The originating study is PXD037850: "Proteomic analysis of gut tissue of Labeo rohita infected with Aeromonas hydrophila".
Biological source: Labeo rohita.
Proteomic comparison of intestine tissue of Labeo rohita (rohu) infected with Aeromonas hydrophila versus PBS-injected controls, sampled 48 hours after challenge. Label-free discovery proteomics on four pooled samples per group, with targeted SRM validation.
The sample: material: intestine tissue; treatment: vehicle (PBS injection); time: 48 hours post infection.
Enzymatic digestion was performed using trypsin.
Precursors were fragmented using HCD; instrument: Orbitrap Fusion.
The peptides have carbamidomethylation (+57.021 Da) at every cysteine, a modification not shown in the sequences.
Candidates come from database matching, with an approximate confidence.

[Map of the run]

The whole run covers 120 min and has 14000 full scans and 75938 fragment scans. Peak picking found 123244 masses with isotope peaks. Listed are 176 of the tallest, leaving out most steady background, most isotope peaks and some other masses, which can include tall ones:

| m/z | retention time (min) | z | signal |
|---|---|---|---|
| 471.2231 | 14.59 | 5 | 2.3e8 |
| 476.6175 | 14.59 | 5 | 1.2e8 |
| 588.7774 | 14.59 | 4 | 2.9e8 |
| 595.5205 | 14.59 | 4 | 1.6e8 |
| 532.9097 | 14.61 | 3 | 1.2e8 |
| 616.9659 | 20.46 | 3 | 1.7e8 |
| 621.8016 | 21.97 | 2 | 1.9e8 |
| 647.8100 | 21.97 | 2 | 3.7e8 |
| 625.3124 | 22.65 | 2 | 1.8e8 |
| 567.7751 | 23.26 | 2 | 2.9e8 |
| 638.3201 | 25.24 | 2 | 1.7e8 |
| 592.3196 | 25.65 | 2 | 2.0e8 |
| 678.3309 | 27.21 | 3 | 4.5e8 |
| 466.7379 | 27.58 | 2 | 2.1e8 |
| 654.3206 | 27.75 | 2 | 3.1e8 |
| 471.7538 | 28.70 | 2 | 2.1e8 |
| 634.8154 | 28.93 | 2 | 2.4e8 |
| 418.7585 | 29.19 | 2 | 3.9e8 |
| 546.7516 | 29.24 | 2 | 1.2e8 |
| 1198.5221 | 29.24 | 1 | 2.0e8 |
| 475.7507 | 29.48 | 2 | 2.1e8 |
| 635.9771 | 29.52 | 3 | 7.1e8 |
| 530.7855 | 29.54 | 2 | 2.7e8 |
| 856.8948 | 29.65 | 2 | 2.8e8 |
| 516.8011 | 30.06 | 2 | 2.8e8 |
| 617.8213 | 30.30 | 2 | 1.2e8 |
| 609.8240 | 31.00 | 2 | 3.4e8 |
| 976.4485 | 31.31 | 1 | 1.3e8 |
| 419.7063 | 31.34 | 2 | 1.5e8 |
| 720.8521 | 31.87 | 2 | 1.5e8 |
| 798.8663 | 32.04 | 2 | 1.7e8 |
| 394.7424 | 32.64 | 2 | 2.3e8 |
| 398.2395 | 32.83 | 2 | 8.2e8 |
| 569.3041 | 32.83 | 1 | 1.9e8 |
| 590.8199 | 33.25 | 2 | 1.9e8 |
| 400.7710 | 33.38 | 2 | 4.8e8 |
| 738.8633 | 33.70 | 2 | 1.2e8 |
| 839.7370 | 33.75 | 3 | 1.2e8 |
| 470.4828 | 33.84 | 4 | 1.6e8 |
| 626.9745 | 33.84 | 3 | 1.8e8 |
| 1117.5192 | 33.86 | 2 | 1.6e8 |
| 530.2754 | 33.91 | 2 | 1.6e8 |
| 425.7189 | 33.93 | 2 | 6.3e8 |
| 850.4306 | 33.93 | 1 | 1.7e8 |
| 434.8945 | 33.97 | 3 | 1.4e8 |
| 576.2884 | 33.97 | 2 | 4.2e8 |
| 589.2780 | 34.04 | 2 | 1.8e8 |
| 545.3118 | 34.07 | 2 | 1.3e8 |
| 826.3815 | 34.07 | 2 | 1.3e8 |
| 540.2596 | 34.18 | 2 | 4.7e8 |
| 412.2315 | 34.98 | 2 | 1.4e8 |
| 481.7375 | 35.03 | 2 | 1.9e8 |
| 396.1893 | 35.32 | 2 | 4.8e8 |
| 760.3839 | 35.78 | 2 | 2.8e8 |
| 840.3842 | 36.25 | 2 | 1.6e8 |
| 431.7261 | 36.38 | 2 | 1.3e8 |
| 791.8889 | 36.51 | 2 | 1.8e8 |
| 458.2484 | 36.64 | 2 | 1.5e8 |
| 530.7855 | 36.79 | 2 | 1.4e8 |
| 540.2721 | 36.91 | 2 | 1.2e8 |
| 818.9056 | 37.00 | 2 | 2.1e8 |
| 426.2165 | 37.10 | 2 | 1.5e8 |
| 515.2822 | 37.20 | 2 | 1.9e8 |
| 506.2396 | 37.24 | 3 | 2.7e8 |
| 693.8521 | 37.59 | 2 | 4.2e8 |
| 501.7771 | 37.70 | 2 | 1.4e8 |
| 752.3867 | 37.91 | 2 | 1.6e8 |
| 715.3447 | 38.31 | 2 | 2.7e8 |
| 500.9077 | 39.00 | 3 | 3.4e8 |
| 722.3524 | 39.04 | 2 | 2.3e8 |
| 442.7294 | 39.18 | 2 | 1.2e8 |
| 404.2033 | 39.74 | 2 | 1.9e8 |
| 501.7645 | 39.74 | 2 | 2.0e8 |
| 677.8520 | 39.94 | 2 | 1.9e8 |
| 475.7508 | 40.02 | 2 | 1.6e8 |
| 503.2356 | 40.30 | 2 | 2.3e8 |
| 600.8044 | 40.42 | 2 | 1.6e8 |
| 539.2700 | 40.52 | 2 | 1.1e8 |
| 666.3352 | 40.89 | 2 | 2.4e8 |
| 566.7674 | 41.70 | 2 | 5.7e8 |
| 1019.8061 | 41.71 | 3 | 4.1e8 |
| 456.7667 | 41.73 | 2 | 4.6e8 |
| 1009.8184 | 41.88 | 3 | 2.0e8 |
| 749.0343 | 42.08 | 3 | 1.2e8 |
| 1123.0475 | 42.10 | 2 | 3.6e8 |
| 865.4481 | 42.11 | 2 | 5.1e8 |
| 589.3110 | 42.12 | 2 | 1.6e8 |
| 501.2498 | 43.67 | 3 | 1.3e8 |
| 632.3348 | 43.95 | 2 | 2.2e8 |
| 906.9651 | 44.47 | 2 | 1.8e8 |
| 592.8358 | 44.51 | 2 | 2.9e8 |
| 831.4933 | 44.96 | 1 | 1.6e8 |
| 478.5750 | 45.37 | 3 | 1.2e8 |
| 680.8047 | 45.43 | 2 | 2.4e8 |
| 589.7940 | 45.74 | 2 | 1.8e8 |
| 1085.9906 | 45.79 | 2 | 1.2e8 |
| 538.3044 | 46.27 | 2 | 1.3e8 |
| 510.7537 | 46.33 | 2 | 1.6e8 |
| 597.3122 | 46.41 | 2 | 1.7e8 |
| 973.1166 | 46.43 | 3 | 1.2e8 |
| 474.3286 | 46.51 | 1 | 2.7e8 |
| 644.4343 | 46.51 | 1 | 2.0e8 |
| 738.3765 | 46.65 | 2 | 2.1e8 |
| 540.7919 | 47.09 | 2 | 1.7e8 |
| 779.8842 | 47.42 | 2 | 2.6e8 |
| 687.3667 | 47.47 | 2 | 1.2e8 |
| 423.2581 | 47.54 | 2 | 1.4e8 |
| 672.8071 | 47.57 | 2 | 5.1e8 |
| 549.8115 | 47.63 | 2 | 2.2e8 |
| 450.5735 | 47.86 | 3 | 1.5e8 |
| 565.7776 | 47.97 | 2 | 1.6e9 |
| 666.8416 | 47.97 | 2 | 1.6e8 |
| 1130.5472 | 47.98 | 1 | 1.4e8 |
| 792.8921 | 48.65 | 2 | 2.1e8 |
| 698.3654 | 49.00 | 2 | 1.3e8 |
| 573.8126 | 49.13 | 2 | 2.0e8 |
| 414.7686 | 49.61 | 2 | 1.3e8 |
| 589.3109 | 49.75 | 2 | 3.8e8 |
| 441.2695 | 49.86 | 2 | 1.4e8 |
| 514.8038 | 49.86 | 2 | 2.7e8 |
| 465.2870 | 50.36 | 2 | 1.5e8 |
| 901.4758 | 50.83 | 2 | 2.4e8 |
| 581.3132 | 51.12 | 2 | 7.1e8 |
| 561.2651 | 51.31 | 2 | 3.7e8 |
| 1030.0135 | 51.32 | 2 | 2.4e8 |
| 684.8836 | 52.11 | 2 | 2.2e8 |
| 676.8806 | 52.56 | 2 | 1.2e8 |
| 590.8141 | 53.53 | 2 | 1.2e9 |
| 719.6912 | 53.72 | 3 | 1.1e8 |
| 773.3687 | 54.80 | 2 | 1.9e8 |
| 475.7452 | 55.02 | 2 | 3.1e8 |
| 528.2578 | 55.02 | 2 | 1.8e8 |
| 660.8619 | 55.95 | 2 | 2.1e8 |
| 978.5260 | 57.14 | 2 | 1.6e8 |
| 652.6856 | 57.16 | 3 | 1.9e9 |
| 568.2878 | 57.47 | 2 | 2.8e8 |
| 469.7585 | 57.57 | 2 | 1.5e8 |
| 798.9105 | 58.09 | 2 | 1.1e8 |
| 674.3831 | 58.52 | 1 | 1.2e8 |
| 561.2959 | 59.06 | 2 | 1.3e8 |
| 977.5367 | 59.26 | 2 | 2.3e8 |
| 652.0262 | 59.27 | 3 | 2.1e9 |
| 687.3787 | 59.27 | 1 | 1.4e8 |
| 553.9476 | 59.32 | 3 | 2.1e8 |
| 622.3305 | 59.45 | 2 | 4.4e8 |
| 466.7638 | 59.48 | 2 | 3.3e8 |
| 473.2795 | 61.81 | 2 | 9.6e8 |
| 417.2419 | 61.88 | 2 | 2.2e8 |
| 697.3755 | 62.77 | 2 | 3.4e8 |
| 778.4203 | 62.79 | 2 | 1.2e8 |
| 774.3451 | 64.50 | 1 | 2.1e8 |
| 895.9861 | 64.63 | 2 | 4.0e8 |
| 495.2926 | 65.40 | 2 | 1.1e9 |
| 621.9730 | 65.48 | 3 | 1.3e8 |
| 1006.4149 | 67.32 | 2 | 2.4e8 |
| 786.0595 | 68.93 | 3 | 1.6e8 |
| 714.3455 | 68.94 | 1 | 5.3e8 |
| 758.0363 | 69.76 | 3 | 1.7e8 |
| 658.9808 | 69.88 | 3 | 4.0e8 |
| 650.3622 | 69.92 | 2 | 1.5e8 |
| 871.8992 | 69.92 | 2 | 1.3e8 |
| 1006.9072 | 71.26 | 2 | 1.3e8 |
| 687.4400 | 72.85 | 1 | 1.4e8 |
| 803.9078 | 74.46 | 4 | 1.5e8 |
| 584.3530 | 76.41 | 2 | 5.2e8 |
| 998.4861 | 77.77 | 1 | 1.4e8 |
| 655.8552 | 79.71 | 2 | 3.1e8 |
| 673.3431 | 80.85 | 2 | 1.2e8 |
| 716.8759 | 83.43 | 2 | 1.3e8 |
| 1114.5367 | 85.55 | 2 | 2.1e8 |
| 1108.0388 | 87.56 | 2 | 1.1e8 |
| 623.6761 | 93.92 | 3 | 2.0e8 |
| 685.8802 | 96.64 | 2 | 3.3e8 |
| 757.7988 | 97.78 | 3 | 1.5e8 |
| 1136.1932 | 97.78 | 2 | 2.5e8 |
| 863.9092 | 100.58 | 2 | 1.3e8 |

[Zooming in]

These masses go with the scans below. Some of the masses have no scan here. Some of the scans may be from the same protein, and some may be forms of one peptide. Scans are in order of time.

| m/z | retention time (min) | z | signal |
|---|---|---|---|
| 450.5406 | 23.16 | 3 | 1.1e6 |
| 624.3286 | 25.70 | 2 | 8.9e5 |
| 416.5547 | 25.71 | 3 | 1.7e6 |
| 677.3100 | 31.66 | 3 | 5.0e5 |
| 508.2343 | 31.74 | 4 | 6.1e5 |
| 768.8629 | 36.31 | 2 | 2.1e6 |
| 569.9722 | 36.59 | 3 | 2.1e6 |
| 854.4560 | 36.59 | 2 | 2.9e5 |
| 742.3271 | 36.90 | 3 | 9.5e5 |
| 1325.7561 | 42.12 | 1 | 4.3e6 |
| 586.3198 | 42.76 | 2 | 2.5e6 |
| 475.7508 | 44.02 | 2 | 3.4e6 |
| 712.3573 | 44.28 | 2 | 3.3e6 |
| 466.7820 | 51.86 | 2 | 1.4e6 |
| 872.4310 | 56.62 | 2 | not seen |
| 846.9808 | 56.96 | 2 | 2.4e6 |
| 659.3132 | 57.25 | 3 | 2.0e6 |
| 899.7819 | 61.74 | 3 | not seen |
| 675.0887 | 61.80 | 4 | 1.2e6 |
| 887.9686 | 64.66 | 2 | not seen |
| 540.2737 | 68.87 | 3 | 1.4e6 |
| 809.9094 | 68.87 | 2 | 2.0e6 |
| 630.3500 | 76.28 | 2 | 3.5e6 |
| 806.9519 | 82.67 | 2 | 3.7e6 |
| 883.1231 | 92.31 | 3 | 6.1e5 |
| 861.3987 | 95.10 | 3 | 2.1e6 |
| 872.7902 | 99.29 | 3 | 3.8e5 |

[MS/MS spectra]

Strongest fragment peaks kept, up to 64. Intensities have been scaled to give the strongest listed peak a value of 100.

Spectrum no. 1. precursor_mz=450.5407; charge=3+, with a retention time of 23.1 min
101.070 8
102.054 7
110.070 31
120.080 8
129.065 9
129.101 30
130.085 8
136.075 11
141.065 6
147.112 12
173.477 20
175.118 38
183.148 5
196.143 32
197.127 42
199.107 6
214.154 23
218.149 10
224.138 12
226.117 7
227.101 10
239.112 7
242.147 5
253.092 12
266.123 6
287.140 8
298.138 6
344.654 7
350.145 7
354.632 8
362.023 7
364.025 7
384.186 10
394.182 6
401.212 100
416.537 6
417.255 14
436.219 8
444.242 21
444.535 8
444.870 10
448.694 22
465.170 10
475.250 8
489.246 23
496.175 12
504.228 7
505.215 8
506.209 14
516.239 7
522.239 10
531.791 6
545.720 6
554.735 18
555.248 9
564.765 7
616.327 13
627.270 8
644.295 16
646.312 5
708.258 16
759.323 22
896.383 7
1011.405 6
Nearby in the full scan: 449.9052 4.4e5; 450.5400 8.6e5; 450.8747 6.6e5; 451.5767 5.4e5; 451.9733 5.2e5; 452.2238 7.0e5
Candidate: QLPDHDQDPER
Confidence: 99%
From: Testin (H4Q32_018472, A0ABQ8LCD4)
Peak assignments: 101.070: a1; 102.054: imm E; 110.070: imm H; 175.118: y1; 199.107: int PE-CO; 214.154: a2; 224.138: b2-H2O; 227.101: int PE; 242.147: b2; 253.092: int DH; 344.654: b6-H2O++; 350.145: int PDH; 384.186: y3-NH3; 401.212: y3; 436.219: b4-H2O; 444.535: precursor-H2O+++; 444.870: precursor-H2O+++ isotope; 448.694: y7++; 465.170: int PDHD; 496.175: int DHDQ; 506.209: y8++; 516.239: y4; 554.735: y9++; 627.270: y5-NH3; 644.295: y5; 708.258: int PDHDQD; 759.323: y6; 896.383: y7; 1011.405: y8

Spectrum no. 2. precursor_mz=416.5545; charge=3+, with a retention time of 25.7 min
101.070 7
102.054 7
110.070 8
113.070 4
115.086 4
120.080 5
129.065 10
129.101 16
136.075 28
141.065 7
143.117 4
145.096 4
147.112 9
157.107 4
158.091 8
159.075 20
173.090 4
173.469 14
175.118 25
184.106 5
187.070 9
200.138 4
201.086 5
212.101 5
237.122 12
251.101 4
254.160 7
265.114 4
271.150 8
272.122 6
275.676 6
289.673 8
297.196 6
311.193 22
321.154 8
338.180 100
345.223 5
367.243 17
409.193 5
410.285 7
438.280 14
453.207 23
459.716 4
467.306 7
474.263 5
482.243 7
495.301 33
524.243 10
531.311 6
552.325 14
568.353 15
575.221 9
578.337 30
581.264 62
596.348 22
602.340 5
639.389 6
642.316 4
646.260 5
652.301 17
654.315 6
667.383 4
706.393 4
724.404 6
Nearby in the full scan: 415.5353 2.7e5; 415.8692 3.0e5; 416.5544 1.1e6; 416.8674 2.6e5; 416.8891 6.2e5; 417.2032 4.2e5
Candidate: RPIAGTAGADYR
Confidence: 99%
From: Testin (H4Q32_018472, A0ABQ8LCD4)
Peak assignments: 101.070: int AG-CO; 129.065: int AG; 136.075: imm Y; 141.065: int GT-H2O; 145.096: int TA-CO; 157.107: y1-H2O; 158.091: y1-NH3; 159.075: int GT; 173.090: int TA; 175.118: y1; 187.070: int AD; 254.160: b2; 289.673: b6-H2O++; 321.154: y2-NH3; 338.180: y2; 367.243: b3; 410.285: a4; 438.280: b4; 453.207: y3; 467.306: a5; 495.301: b5; 524.243: y4; 568.353: a6; 578.337: b6-H2O; 581.264: y5; 596.348: b6; 639.389: a7; 652.301: y6; 667.383: b7; 706.393: b8-H2O; 724.404: b8

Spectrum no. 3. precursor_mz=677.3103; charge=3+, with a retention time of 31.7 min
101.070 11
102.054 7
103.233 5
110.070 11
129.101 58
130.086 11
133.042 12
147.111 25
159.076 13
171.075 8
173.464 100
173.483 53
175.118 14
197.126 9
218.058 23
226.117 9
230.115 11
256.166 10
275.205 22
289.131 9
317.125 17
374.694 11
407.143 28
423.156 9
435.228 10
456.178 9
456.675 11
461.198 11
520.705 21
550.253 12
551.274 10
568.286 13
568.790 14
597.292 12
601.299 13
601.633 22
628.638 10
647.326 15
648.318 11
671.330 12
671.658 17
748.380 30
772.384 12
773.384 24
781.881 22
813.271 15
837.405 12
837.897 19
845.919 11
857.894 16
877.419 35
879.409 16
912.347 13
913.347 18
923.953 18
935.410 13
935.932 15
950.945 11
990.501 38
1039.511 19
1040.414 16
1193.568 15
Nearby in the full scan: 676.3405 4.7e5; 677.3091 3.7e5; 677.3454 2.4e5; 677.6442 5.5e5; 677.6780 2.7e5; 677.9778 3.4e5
Candidate: CGVEDHDVQLETEENKK
Confidence: 99%
From: Testin (H4Q32_018472, A0ABQ8LCD4)
Peak assignments: 101.070: imm Q; 102.054: imm E; 110.070: imm H; 129.101: y1-H2O; 130.086: y1-NH3; 133.042: a1; 147.111: y1; 218.058: b2; 275.205: y2; 289.131: a3; 317.125: b3; 374.694: y6++; 407.143: b7++; 456.675: b8++; 520.705: b9++; 551.274: y9-NH3++; 647.326: y5; 748.380: y6; 813.271: b7; 877.419: y7; 912.347: b8; 990.501: y8; 1040.414: b9

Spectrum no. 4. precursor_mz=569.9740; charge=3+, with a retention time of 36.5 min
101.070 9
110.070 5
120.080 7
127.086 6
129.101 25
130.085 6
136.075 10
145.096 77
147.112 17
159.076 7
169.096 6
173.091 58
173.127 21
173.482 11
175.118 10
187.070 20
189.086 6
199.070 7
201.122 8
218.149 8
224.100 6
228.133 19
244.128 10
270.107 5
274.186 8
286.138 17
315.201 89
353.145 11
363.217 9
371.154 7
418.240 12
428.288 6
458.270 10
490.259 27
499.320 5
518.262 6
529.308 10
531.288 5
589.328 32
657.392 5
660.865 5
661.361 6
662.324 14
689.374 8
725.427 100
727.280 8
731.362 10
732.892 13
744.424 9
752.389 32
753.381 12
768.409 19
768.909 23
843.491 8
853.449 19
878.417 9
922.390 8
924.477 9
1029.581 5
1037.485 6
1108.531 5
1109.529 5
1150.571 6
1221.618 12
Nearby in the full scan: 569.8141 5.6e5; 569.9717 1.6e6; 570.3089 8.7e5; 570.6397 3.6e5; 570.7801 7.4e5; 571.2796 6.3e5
Candidate: TAASGPGHSVVSSAAIPAK
Confidence: 99%
From: Testin (H4Q32_018472, A0ABQ8LCD4)
Peak assignments: 110.070: imm H; 129.101: y1-H2O; 130.085: y1-NH3; 145.096: a2; 147.112: y1; 173.091: b2; 201.122: y2-NH3; 218.149: y2; 244.128: b3; 315.201: y3; 428.288: y4; 499.320: y5; 657.392: y7; 660.865: y14++; 661.361: y14++ isotope; 689.374: y15++; 732.892: y16++; 744.424: y8; 768.409: y17++; 768.909: y17++ isotope; 843.491: y9; 1029.581: y11
Looks chimeric with: ESATYVSEVR (2+, m/z 570.78): 175.118: y1; 274.186: y2; 490.259: y4; 589.328: y5; 752.389: y6; 924.477: y8

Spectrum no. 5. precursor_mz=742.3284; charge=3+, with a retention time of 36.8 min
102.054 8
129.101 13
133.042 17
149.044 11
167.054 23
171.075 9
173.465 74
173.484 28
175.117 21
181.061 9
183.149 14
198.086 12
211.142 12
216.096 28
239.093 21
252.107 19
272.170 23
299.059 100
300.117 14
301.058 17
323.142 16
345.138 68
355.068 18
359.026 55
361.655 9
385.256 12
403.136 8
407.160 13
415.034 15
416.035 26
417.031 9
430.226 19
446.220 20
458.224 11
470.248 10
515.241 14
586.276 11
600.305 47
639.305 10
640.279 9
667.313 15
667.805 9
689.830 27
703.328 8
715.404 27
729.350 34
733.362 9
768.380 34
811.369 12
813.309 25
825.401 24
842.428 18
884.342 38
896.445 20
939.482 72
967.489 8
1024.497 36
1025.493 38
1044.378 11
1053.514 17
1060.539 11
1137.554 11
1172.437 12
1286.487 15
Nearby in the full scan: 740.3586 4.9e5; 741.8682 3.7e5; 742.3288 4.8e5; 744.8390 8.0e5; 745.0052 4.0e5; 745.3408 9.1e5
Candidate: NHAVCCAACQNPIEPEAQR
Confidence: 99%
From: Testin (H4Q32_018472, A0ABQ8LCD4)
Peak assignments: 102.054: imm E; 133.042: imm C(cam); 175.117: y1; 252.107: b2; 323.142: b3; 403.136: int CQN; 407.160: b7++; 470.248: y8++; 600.305: y5; 729.350: y6; 813.309: b7; 825.401: y7-NH3; 842.428: y7; 884.342: b8; 939.482: y8; 1044.378: b9; 1053.514: y9; 1172.437: b10; 1286.487: b11

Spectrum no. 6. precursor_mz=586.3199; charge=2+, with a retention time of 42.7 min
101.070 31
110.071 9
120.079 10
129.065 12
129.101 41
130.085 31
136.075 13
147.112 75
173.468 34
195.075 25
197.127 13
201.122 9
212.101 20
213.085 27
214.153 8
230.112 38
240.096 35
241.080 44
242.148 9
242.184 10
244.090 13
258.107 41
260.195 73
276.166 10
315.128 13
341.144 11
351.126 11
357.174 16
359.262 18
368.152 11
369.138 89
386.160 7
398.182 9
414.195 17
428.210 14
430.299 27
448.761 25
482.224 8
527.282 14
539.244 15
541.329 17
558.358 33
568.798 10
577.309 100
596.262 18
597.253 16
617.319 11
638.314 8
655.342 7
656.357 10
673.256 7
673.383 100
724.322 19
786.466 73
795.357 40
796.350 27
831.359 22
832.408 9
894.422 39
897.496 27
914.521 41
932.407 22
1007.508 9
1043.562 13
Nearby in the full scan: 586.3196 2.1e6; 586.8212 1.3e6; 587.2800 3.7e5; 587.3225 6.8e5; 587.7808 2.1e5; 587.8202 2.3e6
Candidate: QEQLDQAVIK
Confidence: 99%
From: E1 ubiquitin-activating enzyme (ROHU_023509, A0A498MPV8)
Peak assignments: 101.070: a1; 129.101: y1-H2O; 130.085: y1-NH3; 147.112: y1; 214.153: int QL-CO; 230.112: a2; 240.096: b2-H2O; 241.080: b2-NH3; 242.148: int QL; 242.184: y2-H2O; 244.090: int DQ; 258.107: b2; 260.195: y2; 315.128: int DQA; 357.174: int QLD; 359.262: y3; 368.152: b3-H2O; 369.138: b3-NH3; 386.160: b3; 414.195: int DQAV; 428.210: int LDQA; 430.299: y4; 448.761: y8-H2O++; 482.224: b4-NH3; 541.329: y5-NH3; 558.358: y5; 577.309: precursor-H2O++; 596.262: b5-H2O; 597.253: b5-NH3; 656.357: y6-NH3; 673.383: y6; 724.322: b6-H2O; 786.466: y7; 795.357: b7-H2O; 894.422: b8-H2O; 897.496: y8-NH3; 914.521: y8; 1007.508: b9-H2O; 1043.562: y9

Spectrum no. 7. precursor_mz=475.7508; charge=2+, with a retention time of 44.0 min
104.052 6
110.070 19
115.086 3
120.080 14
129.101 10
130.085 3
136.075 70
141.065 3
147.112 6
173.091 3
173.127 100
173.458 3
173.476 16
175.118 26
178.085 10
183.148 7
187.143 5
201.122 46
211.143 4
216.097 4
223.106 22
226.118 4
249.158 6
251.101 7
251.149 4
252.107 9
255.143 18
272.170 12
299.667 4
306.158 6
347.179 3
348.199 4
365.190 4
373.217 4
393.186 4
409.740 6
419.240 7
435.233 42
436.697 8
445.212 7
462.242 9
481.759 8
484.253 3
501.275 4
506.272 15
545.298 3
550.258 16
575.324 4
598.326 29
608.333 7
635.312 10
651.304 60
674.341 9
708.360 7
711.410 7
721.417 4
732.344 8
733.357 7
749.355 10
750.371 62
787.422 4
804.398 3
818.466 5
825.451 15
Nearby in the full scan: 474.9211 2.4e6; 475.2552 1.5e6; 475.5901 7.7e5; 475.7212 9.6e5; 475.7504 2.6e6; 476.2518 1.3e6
Candidate: SLVTDYPR
Confidence: 99%
From: E1 ubiquitin-activating enzyme (ROHU_023509, A0A498MPV8)
Peak assignments: 136.075: imm Y; 173.127: a2; 175.118: y1; 201.122: b2; 255.143: y2-NH3; 272.170: y2; 435.233: y3; 550.258: y4; 651.304: y5; 750.371: y6
Looks chimeric with: YSPLHNLPQTPR (3+, m/z 474.92): 251.101: b2; 373.217: y3; 501.275: y4; 598.326: y5; 711.410: y6; 825.451: y7

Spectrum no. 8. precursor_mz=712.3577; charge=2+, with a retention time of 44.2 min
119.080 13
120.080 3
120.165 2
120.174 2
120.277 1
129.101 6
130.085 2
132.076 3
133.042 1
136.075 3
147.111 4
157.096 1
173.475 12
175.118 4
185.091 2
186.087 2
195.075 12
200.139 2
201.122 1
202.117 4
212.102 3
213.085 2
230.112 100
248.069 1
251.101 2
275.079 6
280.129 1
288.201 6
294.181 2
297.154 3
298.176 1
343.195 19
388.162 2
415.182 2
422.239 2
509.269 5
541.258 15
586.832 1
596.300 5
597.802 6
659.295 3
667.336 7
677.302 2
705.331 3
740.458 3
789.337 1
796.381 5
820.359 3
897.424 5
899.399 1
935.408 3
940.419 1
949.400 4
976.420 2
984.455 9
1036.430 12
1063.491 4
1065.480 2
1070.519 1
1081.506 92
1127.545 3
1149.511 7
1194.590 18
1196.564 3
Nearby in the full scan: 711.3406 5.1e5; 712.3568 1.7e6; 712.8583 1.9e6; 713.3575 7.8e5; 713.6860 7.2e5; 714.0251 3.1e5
Candidate: TQLPSTEASSQFK
Confidence: 99%
From: E1 ubiquitin-activating enzyme (ROHU_023509, A0A498MPV8)
Peak assignments: 120.080: imm F; 129.101: y1-H2O; 130.085: y1-NH3; 147.111: y1; 157.096: int PS-CO; 185.091: int PS; 202.117: a2; 212.102: b2-H2O; 213.085: b2-NH3; 230.112: b2; 294.181: y2; 298.176: int LPS; 343.195: b3; 415.182: int PSTE; 422.239: y3; 509.269: y4; 541.258: y10++; 596.300: y5; 597.802: y11++; 667.336: y6; 796.381: y7; 897.424: y8; 984.455: y9; 1063.491: y10-H2O; 1081.506: y10; 1194.590: y11

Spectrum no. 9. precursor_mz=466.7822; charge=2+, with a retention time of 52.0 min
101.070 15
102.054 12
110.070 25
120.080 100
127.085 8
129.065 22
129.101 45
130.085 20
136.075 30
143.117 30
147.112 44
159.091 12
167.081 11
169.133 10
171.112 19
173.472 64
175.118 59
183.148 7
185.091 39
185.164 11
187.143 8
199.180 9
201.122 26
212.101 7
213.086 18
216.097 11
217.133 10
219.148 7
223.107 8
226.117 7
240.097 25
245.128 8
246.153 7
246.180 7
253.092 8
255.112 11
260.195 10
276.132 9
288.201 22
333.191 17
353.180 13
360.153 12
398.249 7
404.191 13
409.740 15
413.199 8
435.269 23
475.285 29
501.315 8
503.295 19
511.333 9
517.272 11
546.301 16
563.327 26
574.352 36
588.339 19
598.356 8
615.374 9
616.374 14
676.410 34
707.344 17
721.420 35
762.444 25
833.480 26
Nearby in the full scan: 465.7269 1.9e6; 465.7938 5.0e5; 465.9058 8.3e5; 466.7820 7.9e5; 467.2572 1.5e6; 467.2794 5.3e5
Candidate: VAFQQLVK
Confidence: 98%
From: NACHT, LRR and PYD domains-containing protein 3 (H4Q32_025714, A0ABQ8L9S8)
Peak assignments: 101.070: imm Q; 120.080: imm F; 129.101: y1-H2O; 130.085: y1-NH3; 143.117: a2; 147.112: y1; 171.112: b2; 246.180: y2; 404.191: int FQQ; 517.272: int FQQL; 598.356: y5-NH3; 615.374: y5; 762.444: y6; 833.480: y7
Looks chimeric with: DPFVTNIK (2+, m/z 467.26): 213.086: b2; 260.195: y2; 360.153: b3; 475.285: y4; 574.352: y5; 721.420: y6

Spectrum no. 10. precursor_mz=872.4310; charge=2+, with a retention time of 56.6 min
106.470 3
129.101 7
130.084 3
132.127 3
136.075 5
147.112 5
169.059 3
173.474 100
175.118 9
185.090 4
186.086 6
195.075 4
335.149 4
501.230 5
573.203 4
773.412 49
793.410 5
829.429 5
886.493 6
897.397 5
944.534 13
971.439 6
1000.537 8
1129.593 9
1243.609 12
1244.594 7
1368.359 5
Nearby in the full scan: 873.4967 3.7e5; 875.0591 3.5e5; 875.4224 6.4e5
Candidate: GQSDINENIPLSEATR
Confidence: 90%
From: Interferon-induced GTP-binding Mx3-like protein (ROHU_007222, A0A498MRS2)
Peak assignments: 169.059: b2-NH3; 175.118: y1; 186.086: b2; 501.230: b5; 773.412: y7; 886.493: y8; 971.439: b9; 1000.537: y9; 1243.609: y11

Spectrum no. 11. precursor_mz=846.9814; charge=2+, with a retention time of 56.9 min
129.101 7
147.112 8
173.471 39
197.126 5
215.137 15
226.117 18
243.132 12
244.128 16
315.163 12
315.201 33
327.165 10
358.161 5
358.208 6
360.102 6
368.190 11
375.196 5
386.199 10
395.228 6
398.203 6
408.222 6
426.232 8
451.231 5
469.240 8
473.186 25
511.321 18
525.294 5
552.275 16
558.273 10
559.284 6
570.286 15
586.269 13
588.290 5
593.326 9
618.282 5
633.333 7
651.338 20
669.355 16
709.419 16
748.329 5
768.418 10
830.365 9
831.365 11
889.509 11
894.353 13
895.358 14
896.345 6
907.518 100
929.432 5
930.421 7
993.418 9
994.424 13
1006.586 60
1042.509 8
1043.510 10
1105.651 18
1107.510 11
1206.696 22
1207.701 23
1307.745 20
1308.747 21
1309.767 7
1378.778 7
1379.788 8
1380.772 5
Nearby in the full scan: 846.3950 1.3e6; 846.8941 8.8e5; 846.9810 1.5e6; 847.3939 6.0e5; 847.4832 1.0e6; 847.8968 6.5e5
Candidate: GSVAATTVVPTPTPVPAK
Confidence: 99%
From: Testin (H4Q32_018472, A0ABQ8LCD4)
Peak assignments: 129.101: y1-H2O; 147.112: y1; 197.126: int VP; 226.117: b3-H2O; 244.128: b3; 315.163: b4; 315.201: y3; 358.208: a5; 368.190: b5-H2O; 386.199: b5; 395.228: int VPTP; 469.240: b6-H2O; 511.321: y5; 570.286: b7-H2O; 588.290: b7; 593.326: int PTPTPV; 669.355: b8-H2O; 709.419: y7; 768.418: b9-H2O; 889.509: y9-H2O; 907.518: y9; 1006.586: y10; 1105.651: y11; 1206.696: y12; 1207.701: y12 isotope; 1307.745: y13; 1308.747: y13 isotope; 1378.778: y14; 1379.788: y14 isotope
Looks chimeric with: LEDDILVM(+15.99)EDQNNK (2+, m/z 846.40): 243.132: b2; 375.196: y3; 473.186: b4; 586.269: b5; 618.282: y5; 894.353: y7; 993.418: y8

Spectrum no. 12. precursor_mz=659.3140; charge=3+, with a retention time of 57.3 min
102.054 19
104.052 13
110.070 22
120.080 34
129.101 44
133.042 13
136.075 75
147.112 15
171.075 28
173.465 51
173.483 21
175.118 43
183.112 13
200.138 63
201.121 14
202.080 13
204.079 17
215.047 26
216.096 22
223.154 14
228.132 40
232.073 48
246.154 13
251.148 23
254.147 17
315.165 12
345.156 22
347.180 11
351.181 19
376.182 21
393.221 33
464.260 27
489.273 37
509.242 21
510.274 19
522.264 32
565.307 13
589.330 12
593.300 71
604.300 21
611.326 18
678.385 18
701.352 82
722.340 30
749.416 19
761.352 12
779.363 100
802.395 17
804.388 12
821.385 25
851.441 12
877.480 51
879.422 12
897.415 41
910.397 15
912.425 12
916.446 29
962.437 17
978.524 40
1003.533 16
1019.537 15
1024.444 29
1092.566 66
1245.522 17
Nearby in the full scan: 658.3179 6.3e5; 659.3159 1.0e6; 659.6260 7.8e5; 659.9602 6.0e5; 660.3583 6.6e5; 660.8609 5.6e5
Candidate: HLNVFGNDYNTPDGTGVR
Confidence: 99%
From: Cytospin-A (ROHU_018132, A0A498NCD2)
Peak assignments: 110.070: imm H; 120.080: imm F; 136.075: imm Y; 175.118: y1; 216.096: int GTG; 223.154: a2; 251.148: b2; 315.165: int GTGV; 347.180: b3-H2O; 351.181: y7++; 464.260: b4; 489.273: y5; 604.300: y6; 611.326: b5; 701.352: y7; 802.395: y8; 897.415: b8; 916.446: y9

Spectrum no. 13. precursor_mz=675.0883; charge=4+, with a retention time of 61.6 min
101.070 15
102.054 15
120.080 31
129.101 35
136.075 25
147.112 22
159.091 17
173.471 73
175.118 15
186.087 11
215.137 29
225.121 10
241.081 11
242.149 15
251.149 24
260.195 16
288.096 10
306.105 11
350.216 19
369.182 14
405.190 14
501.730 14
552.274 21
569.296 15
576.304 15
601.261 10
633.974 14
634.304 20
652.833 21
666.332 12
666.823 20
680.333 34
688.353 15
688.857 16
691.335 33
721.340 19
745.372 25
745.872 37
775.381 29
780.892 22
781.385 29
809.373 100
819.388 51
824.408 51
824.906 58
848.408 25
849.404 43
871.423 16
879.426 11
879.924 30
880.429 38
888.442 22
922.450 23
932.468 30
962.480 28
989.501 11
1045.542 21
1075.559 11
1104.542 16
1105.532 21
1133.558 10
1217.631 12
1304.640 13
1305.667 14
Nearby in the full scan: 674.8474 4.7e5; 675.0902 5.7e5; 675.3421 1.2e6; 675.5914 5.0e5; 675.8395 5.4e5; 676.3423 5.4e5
Candidate: IHVSDQELQSANASIDDSRLEELK
Confidence: 99%
From: E1 ubiquitin-activating enzyme (ROHU_023509, A0A498MPV8)
Peak assignments: 101.070: imm Q; 102.054: imm E; 129.101: y1-H2O; 147.112: y1; 251.149: b2; 260.195: y2; 350.216: b3; 405.190: b7++; 552.274: b5; 652.833: y11++; 680.333: b6; 688.353: y12++; 688.857: y12++ isotope; 745.372: y13++; 745.872: y13++ isotope; 780.892: y14++; 809.373: b7; 824.408: y15++; 824.906: y15++ isotope; 879.426: y16-H2O++; 879.924: y16-NH3++; 880.429: y16-NH3++ isotope; 888.442: y16++; 922.450: b8; 1104.542: y9; 1217.631: y10
Looks chimeric with: WSLLQDQTTTR (2+, m/z 674.85): 175.118: y1; 721.340: y6; 849.404: y7; 871.423: b7; 962.480: y8

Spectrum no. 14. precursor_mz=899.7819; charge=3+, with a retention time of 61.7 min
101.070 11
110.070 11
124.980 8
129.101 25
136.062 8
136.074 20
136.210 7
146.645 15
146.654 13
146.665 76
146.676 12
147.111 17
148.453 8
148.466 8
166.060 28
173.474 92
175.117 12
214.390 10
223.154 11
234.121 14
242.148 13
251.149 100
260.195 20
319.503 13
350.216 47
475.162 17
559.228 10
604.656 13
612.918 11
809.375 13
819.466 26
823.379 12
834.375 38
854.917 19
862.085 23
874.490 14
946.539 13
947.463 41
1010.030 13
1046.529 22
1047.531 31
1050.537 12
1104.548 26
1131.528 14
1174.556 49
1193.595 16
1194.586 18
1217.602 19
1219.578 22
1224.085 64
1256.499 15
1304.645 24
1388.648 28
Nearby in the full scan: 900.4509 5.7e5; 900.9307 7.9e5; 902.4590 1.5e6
Same neutral mass as scan 13, in a different charge state and at about the same time. Shared peaks include scan 13's b2, b3, b7, y1, y2 and y9.
Candidate: IHVSDQELQSANASIDDSRLEELK
Confidence: 90%
From: E1 ubiquitin-activating enzyme (ROHU_023509, A0A498MPV8)
Peak assignments: 101.070: imm Q; 110.070: imm H; 129.101: y1-H2O; 147.111: y1; 223.154: a2; 251.149: b2; 260.195: y2; 350.216: b3; 809.375: b7; 854.917: b16++; 862.085: y23+++; 874.490: y7; 1104.548: y9; 1174.556: y21++; 1219.578: b22++; 1224.085: y22++; 1304.645: y11

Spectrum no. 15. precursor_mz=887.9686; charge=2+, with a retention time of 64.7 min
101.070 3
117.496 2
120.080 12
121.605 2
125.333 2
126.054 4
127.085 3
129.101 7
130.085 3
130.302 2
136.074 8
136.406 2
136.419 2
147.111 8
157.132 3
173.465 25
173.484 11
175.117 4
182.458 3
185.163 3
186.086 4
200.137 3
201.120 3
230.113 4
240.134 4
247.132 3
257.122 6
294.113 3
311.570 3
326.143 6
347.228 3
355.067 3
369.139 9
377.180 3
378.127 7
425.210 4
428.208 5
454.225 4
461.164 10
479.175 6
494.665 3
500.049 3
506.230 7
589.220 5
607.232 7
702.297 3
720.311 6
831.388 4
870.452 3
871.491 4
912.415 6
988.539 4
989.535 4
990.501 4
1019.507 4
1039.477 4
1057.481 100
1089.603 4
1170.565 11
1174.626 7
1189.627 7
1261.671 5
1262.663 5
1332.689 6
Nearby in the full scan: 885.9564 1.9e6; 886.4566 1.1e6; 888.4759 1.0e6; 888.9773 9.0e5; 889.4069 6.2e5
Candidate: NAASVASSVTNTALNQVK
Confidence: 90%
From: Protein phosphatase 1 regulatory subunit 12A (H4Q32_018725, A0ABQ8LE47)
Peak assignments: 101.070: imm Q; 129.101: y1-H2O; 130.085: y1-NH3; 147.111: y1; 186.086: b2; 257.122: b3; 326.143: b4-H2O; 425.210: b5-H2O; 870.452: y8-NH3; 988.539: y9; 989.535: y9 isotope; 1174.626: y11; 1261.671: y12; 1332.689: y13
Looks chimeric with: DDFTQIPEGVNGAEER (2+, m/z 888.91): 175.117: y1; 378.127: b3; 479.175: b4; 607.232: b5; 720.311: b6; 831.388: y8; 1057.481: y10; 1170.565: y11

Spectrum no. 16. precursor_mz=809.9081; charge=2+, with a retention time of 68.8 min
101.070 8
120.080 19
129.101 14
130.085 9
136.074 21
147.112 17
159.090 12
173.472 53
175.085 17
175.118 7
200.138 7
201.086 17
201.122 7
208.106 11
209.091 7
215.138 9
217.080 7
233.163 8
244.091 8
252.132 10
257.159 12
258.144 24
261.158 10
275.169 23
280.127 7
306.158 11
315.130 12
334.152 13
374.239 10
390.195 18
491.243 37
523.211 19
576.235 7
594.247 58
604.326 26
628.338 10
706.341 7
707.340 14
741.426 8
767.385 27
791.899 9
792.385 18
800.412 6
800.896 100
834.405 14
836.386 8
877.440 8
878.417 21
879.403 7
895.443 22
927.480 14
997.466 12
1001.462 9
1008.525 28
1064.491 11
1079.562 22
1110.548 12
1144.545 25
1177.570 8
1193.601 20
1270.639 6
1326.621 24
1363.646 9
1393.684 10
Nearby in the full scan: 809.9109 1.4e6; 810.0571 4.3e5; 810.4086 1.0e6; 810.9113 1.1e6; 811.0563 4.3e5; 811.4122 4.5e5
Candidate: QPAENALQYLTDQK
Confidence: 99%
From: E1 ubiquitin-activating enzyme (ROHU_023509, A0A498MPV8)
Peak assignments: 101.070: a1; 129.101: y1-H2O; 130.085: y1-NH3; 136.074: imm Y; 147.112: y1; 201.086: int AE; 208.106: b2-H2O; 209.091: b2-NH3; 215.138: int LT; 217.080: int TD; 244.091: int EN; 257.159: y2-H2O; 258.144: y2-NH3; 275.169: y2; 280.127: b3-NH3; 390.195: y3; 491.243: y4; 523.211: b5-NH3; 594.247: b6-NH3; 604.326: y5; 706.341: b7-H2O; 767.385: y6; 800.896: precursor-H2O++; 834.405: b8-H2O; 877.440: y7-H2O; 878.417: y7-NH3; 895.443: y7; 997.466: b9-H2O; 1008.525: y8; 1079.562: y9; 1110.548: b10-H2O; 1193.601: y10; 1326.621: b12-H2O; 1393.684: y12

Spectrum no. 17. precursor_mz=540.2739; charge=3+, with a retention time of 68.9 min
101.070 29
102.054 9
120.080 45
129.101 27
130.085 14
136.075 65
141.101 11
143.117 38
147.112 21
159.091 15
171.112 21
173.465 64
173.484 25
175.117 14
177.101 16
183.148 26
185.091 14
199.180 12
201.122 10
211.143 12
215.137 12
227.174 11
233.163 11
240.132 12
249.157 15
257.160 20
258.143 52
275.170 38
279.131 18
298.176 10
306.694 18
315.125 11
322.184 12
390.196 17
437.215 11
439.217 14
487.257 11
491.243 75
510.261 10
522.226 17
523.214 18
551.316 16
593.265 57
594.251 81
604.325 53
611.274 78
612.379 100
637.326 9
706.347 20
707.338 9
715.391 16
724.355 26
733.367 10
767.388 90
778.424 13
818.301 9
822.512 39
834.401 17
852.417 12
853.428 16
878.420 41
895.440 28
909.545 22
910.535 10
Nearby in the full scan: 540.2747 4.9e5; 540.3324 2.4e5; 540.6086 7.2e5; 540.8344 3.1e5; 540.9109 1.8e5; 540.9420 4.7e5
Same neutral mass as scan 16, at another charge and at about the same time. Shared peaks include scan 16's y1, y2, y3, y4, y5, y6 and y7.
Candidate: QPAENALQYLTDQK
Confidence: 99%
From: E1 ubiquitin-activating enzyme (ROHU_023509, A0A498MPV8)
Peak assignments: 101.070: a1; 102.054: imm E; 129.101: y1-H2O; 130.085: y1-NH3; 136.075: imm Y; 147.112: y1; 215.137: int LT; 257.160: y2-H2O; 258.143: y2-NH3; 275.170: y2; 315.125: int AEN; 390.196: y3; 439.217: y7-H2O++; 491.243: y4; 522.226: b5-H2O; 523.214: b5-NH3; 593.265: b6-H2O; 594.251: b6-NH3; 604.325: y5; 611.274: b6; 706.347: b7-H2O; 724.355: b7; 767.388: y6; 834.401: b8-H2O; 852.417: b8; 878.420: y7-NH3; 895.440: y7

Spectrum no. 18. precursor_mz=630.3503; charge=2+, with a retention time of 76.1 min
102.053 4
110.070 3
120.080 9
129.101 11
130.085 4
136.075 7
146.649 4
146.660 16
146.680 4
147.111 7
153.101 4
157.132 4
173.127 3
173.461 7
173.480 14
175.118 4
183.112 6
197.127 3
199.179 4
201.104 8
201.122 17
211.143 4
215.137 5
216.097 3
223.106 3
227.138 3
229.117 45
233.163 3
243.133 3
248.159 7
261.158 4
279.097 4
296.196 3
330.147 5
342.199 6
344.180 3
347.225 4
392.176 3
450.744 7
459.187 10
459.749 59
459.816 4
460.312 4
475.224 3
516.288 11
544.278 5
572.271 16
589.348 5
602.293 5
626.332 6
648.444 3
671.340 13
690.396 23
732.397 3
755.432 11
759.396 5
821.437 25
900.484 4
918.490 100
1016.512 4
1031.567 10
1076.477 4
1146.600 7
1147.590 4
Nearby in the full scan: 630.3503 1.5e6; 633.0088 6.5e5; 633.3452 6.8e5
Candidate: LDLPMTEIVTK
Confidence: 99%
From: E1 ubiquitin-activating enzyme (ROHU_023509, A0A498MPV8)
Peak assignments: 102.053: imm E; 129.101: y1-H2O; 130.085: y1-NH3; 147.111: y1; 201.122: a2; 211.143: int LP; 215.137: int EI-CO; 229.117: b2; 243.133: int EI; 248.159: y2; 330.147: int PMT; 342.199: b3; 344.180: int TEI; 347.225: y3; 450.744: y8-H2O++; 459.187: int PMTE; 459.749: y8++; 460.312: y4; 516.288: y9++; 572.271: int PMTEI; 589.348: y5; 671.340: b6; 690.396: y6; 821.437: y7; 900.484: y8-H2O; 918.490: y8; 1031.567: y9; 1146.600: y10

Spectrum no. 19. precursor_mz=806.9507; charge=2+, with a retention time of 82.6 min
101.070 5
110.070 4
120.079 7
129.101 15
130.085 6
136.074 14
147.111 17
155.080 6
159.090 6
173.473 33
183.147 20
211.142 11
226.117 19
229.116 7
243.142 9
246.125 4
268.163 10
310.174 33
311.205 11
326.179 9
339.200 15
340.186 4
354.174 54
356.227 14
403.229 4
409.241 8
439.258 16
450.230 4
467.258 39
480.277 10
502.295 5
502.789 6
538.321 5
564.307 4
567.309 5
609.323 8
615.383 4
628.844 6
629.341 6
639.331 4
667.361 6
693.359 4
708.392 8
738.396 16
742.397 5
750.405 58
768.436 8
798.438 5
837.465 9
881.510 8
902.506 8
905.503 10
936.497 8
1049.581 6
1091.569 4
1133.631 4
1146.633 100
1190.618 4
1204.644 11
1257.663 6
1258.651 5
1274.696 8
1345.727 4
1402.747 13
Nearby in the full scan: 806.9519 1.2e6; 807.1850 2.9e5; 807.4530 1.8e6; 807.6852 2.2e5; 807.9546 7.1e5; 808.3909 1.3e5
Candidate: LPGAQPLEVVEAVYK
Confidence: 99%
From: E1 ubiquitin-activating enzyme (ROHU_023509, A0A498MPV8)
Peak assignments: 101.070: imm Q; 129.101: y1-H2O; 130.085: y1-NH3; 136.074: imm Y; 147.111: y1; 155.080: int PG; 183.147: a2; 211.142: b2; 226.117: int QP; 229.116: int EV; 268.163: b3; 310.174: y2; 311.205: a4; 339.200: b4; 340.186: int PLE; 354.174: int PGAQ; 409.241: y3; 450.230: b5-NH3; 467.258: b5; 480.277: y4; 538.321: int PLEVV; 564.307: b6; 609.323: y5; 628.844: y11-H2O++; 629.341: y11-NH3++; 667.361: int PLEVVE; 693.359: y13-NH3++; 708.392: y6; 750.405: y14++; 798.438: precursor-NH3++; 905.503: b9; 936.497: y8; 1049.581: y9; 1146.633: y10; 1204.644: b12; 1257.663: y11-NH3; 1274.696: y11; 1345.727: y12; 1402.747: y13

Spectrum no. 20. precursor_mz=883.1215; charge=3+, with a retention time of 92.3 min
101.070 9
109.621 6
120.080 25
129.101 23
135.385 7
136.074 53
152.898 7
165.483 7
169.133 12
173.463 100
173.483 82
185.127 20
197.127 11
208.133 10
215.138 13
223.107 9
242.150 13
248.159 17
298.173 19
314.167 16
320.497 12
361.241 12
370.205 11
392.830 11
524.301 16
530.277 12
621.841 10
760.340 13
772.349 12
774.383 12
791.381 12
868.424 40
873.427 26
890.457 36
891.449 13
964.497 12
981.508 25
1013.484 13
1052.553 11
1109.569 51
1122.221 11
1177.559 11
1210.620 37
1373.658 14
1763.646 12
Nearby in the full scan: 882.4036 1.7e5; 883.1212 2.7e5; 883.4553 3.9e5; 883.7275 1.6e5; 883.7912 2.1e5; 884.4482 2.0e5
Candidate: LAELNSYVPVTSYTGALTNEYLTK
Confidence: 99%
From: E1 ubiquitin-activating enzyme (ROHU_023509, A0A498MPV8)
Peak assignments: 129.101: y1-H2O; 136.074: imm Y; 169.133: int VP-CO; 185.127: b2; 197.127: int VP; 215.138: int LT; 242.150: int GAL; 248.159: y2; 298.173: int PVT; 314.167: b3; 361.241: y3; 524.301: y4; 791.381: b7; 868.424: y7; 873.427: b8-NH3; 890.457: b8; 964.497: y8-NH3; 981.508: y8; 1052.553: y9; 1109.569: y10; 1210.620: y11

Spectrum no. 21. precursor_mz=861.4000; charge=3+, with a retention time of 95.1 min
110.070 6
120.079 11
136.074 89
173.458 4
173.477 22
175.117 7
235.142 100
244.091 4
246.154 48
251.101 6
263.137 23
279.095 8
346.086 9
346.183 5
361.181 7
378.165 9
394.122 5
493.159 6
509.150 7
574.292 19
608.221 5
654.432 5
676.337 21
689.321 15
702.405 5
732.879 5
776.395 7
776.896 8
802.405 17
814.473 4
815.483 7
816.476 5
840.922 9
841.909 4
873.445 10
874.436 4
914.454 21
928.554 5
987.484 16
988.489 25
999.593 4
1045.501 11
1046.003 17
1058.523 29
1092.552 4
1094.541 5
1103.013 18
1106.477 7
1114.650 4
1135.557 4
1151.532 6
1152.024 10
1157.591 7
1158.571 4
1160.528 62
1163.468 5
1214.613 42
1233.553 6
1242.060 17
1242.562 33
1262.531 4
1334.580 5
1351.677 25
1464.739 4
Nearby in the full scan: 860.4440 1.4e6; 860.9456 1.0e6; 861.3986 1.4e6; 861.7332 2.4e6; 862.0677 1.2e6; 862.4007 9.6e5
Candidate: VYDDDFFESLHGVANALDNVDAR
Confidence: 99%
From: E1 ubiquitin-activating enzyme (ROHU_023509, A0A498MPV8)
Peak assignments: 110.070: imm H; 120.079: imm F; 136.074: imm Y; 175.117: y1; 235.142: a2; 246.154: y2; 251.101: int YD-CO; 263.137: b2; 279.095: int YD; 346.086: int DDD; 361.181: y3; 378.165: b3; 394.122: int YDD; 493.159: int DDDF; 509.150: int YDDD; 574.292: y5; 608.221: b5; 676.337: y13++; 689.321: y6; 732.879: y14++; 776.395: y15++; 776.896: y15++ isotope; 802.405: y7; 840.922: y16++; 873.445: y8; 914.454: y17++; 987.484: y9; 1045.501: y19++; 1046.003: y19++ isotope; 1058.523: y10; 1103.013: y20++; 1151.532: y21-H2O++; 1152.024: y21-NH3++; 1157.591: y11; 1160.528: y21++; 1214.613: y12; 1233.553: y22-NH3++; 1242.060: y22++; 1242.562: y22++ isotope; 1351.677: y13; 1464.739: y14

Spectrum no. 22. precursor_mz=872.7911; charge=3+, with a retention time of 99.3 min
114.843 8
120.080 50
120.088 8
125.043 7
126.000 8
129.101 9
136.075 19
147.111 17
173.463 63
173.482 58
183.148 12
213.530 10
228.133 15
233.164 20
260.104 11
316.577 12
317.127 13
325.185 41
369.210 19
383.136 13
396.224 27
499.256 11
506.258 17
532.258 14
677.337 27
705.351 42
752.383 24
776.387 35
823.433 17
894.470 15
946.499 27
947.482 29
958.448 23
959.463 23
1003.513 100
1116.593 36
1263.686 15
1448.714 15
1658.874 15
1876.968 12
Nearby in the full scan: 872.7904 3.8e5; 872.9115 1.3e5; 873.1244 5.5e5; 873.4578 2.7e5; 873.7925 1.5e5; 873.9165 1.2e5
Candidate: LSCVAAGDLAPINAFIGGLAAQEVMK
Confidence: 90%
From: E1 ubiquitin-activating enzyme (ROHU_023509, A0A498MPV8)
Peak assignments: 120.080: imm F; 129.101: y1-H2O; 147.111: y1; 228.133: int IN; 260.104: int CV; 325.185: int PIN; 506.258: y4; 705.351: y6; 776.387: y7; 946.499: y9; 958.448: b10; 1003.513: y10; 1116.593: y11; 1658.874: y16

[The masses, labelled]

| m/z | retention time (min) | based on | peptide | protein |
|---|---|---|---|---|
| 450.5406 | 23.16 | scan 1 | QLPDHDQDPER | Testin (A0ABQ8LCD4) |
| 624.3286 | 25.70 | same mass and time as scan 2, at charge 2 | RPIAGTAGADYR | Testin (A0ABQ8LCD4) |
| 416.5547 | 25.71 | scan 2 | RPIAGTAGADYR | Testin (A0ABQ8LCD4) |
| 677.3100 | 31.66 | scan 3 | CGVEDHDVQLETEENKK | Testin (A0ABQ8LCD4) |
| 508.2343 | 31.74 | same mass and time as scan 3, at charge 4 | CGVEDHDVQLETEENKK | Testin (A0ABQ8LCD4) |
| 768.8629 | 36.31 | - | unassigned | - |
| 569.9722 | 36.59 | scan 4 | TAASGPGHSVVSSAAIPAK | Testin (A0ABQ8LCD4) |
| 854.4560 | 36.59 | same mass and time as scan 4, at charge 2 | TAASGPGHSVVSSAAIPAK | Testin (A0ABQ8LCD4) |
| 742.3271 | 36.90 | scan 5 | NHAVCCAACQNPIEPEAQR | Testin (A0ABQ8LCD4) |
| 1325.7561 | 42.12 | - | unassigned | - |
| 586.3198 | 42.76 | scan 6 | QEQLDQAVIK | E1 ubiquitin-activating enzyme (A0A498MPV8) |
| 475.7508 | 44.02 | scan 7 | SLVTDYPR | E1 ubiquitin-activating enzyme (A0A498MPV8) |
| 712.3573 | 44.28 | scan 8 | TQLPSTEASSQFK | E1 ubiquitin-activating enzyme (A0A498MPV8) |
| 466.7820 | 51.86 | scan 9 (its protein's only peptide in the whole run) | VAFQQLVK | NACHT, LRR and PYD domains-containing protein 3 (A0ABQ8L9S8) (rests on one peptide) |
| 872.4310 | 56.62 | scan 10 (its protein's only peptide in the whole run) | GQSDINENIPLSEATR | Interferon-induced GTP-binding Mx3-like protein (A0A498MRS2) (rests on one peptide) |
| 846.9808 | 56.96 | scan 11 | GSVAATTVVPTPTPVPAK | Testin (A0ABQ8LCD4) |
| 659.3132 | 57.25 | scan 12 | HLNVFGNDYNTPDGTGVR | Cytospin-A (A0A498NCD2) |
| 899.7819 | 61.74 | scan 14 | IHVSDQELQSANASIDDSRLEELK | E1 ubiquitin-activating enzyme (A0A498MPV8) |
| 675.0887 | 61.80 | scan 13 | IHVSDQELQSANASIDDSRLEELK | E1 ubiquitin-activating enzyme (A0A498MPV8) |
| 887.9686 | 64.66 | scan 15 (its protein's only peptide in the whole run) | NAASVASSVTNTALNQVK | Protein phosphatase 1 regulatory subunit 12A (A0ABQ8LE47) (rests on one peptide) |
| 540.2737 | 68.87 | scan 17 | QPAENALQYLTDQK | E1 ubiquitin-activating enzyme (A0A498MPV8) |
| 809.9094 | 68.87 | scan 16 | QPAENALQYLTDQK | E1 ubiquitin-activating enzyme (A0A498MPV8) |
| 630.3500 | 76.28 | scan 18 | LDLPMTEIVTK | E1 ubiquitin-activating enzyme (A0A498MPV8) |
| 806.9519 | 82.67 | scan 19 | LPGAQPLEVVEAVYK | E1 ubiquitin-activating enzyme (A0A498MPV8) |
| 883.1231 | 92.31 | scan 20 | LAELNSYVPVTSYTGALTNEYLTK | E1 ubiquitin-activating enzyme (A0A498MPV8) |
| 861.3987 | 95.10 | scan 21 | VYDDDFFESLHGVANALDNVDAR | E1 ubiquitin-activating enzyme (A0A498MPV8) |
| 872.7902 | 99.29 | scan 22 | LSCVAAGDLAPINAFIGGLAAQEVMK | E1 ubiquitin-activating enzyme (A0A498MPV8) |

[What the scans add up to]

- Scans 1, 2, 3, 4, 5 and 11: 6 peptides of Testin (H4Q32_018472, A0ABQ8LCD4). These scans cover residues 19-35, 142-178, 211-222, 229-239 and 460-478 of its 527 residues.
- Scans 6, 7, 8, 13, 14, 16, 17, 18, 19, 20, 21 and 22: 10 peptides of E1 ubiquitin-activating enzyme (ROHU_023509, A0A498MPV8). These scans cover residues 135-158, 375-384, 386-411, 548-570, 647-660, 668-690, 796-832 and 1000-1010 of its 1047 residues.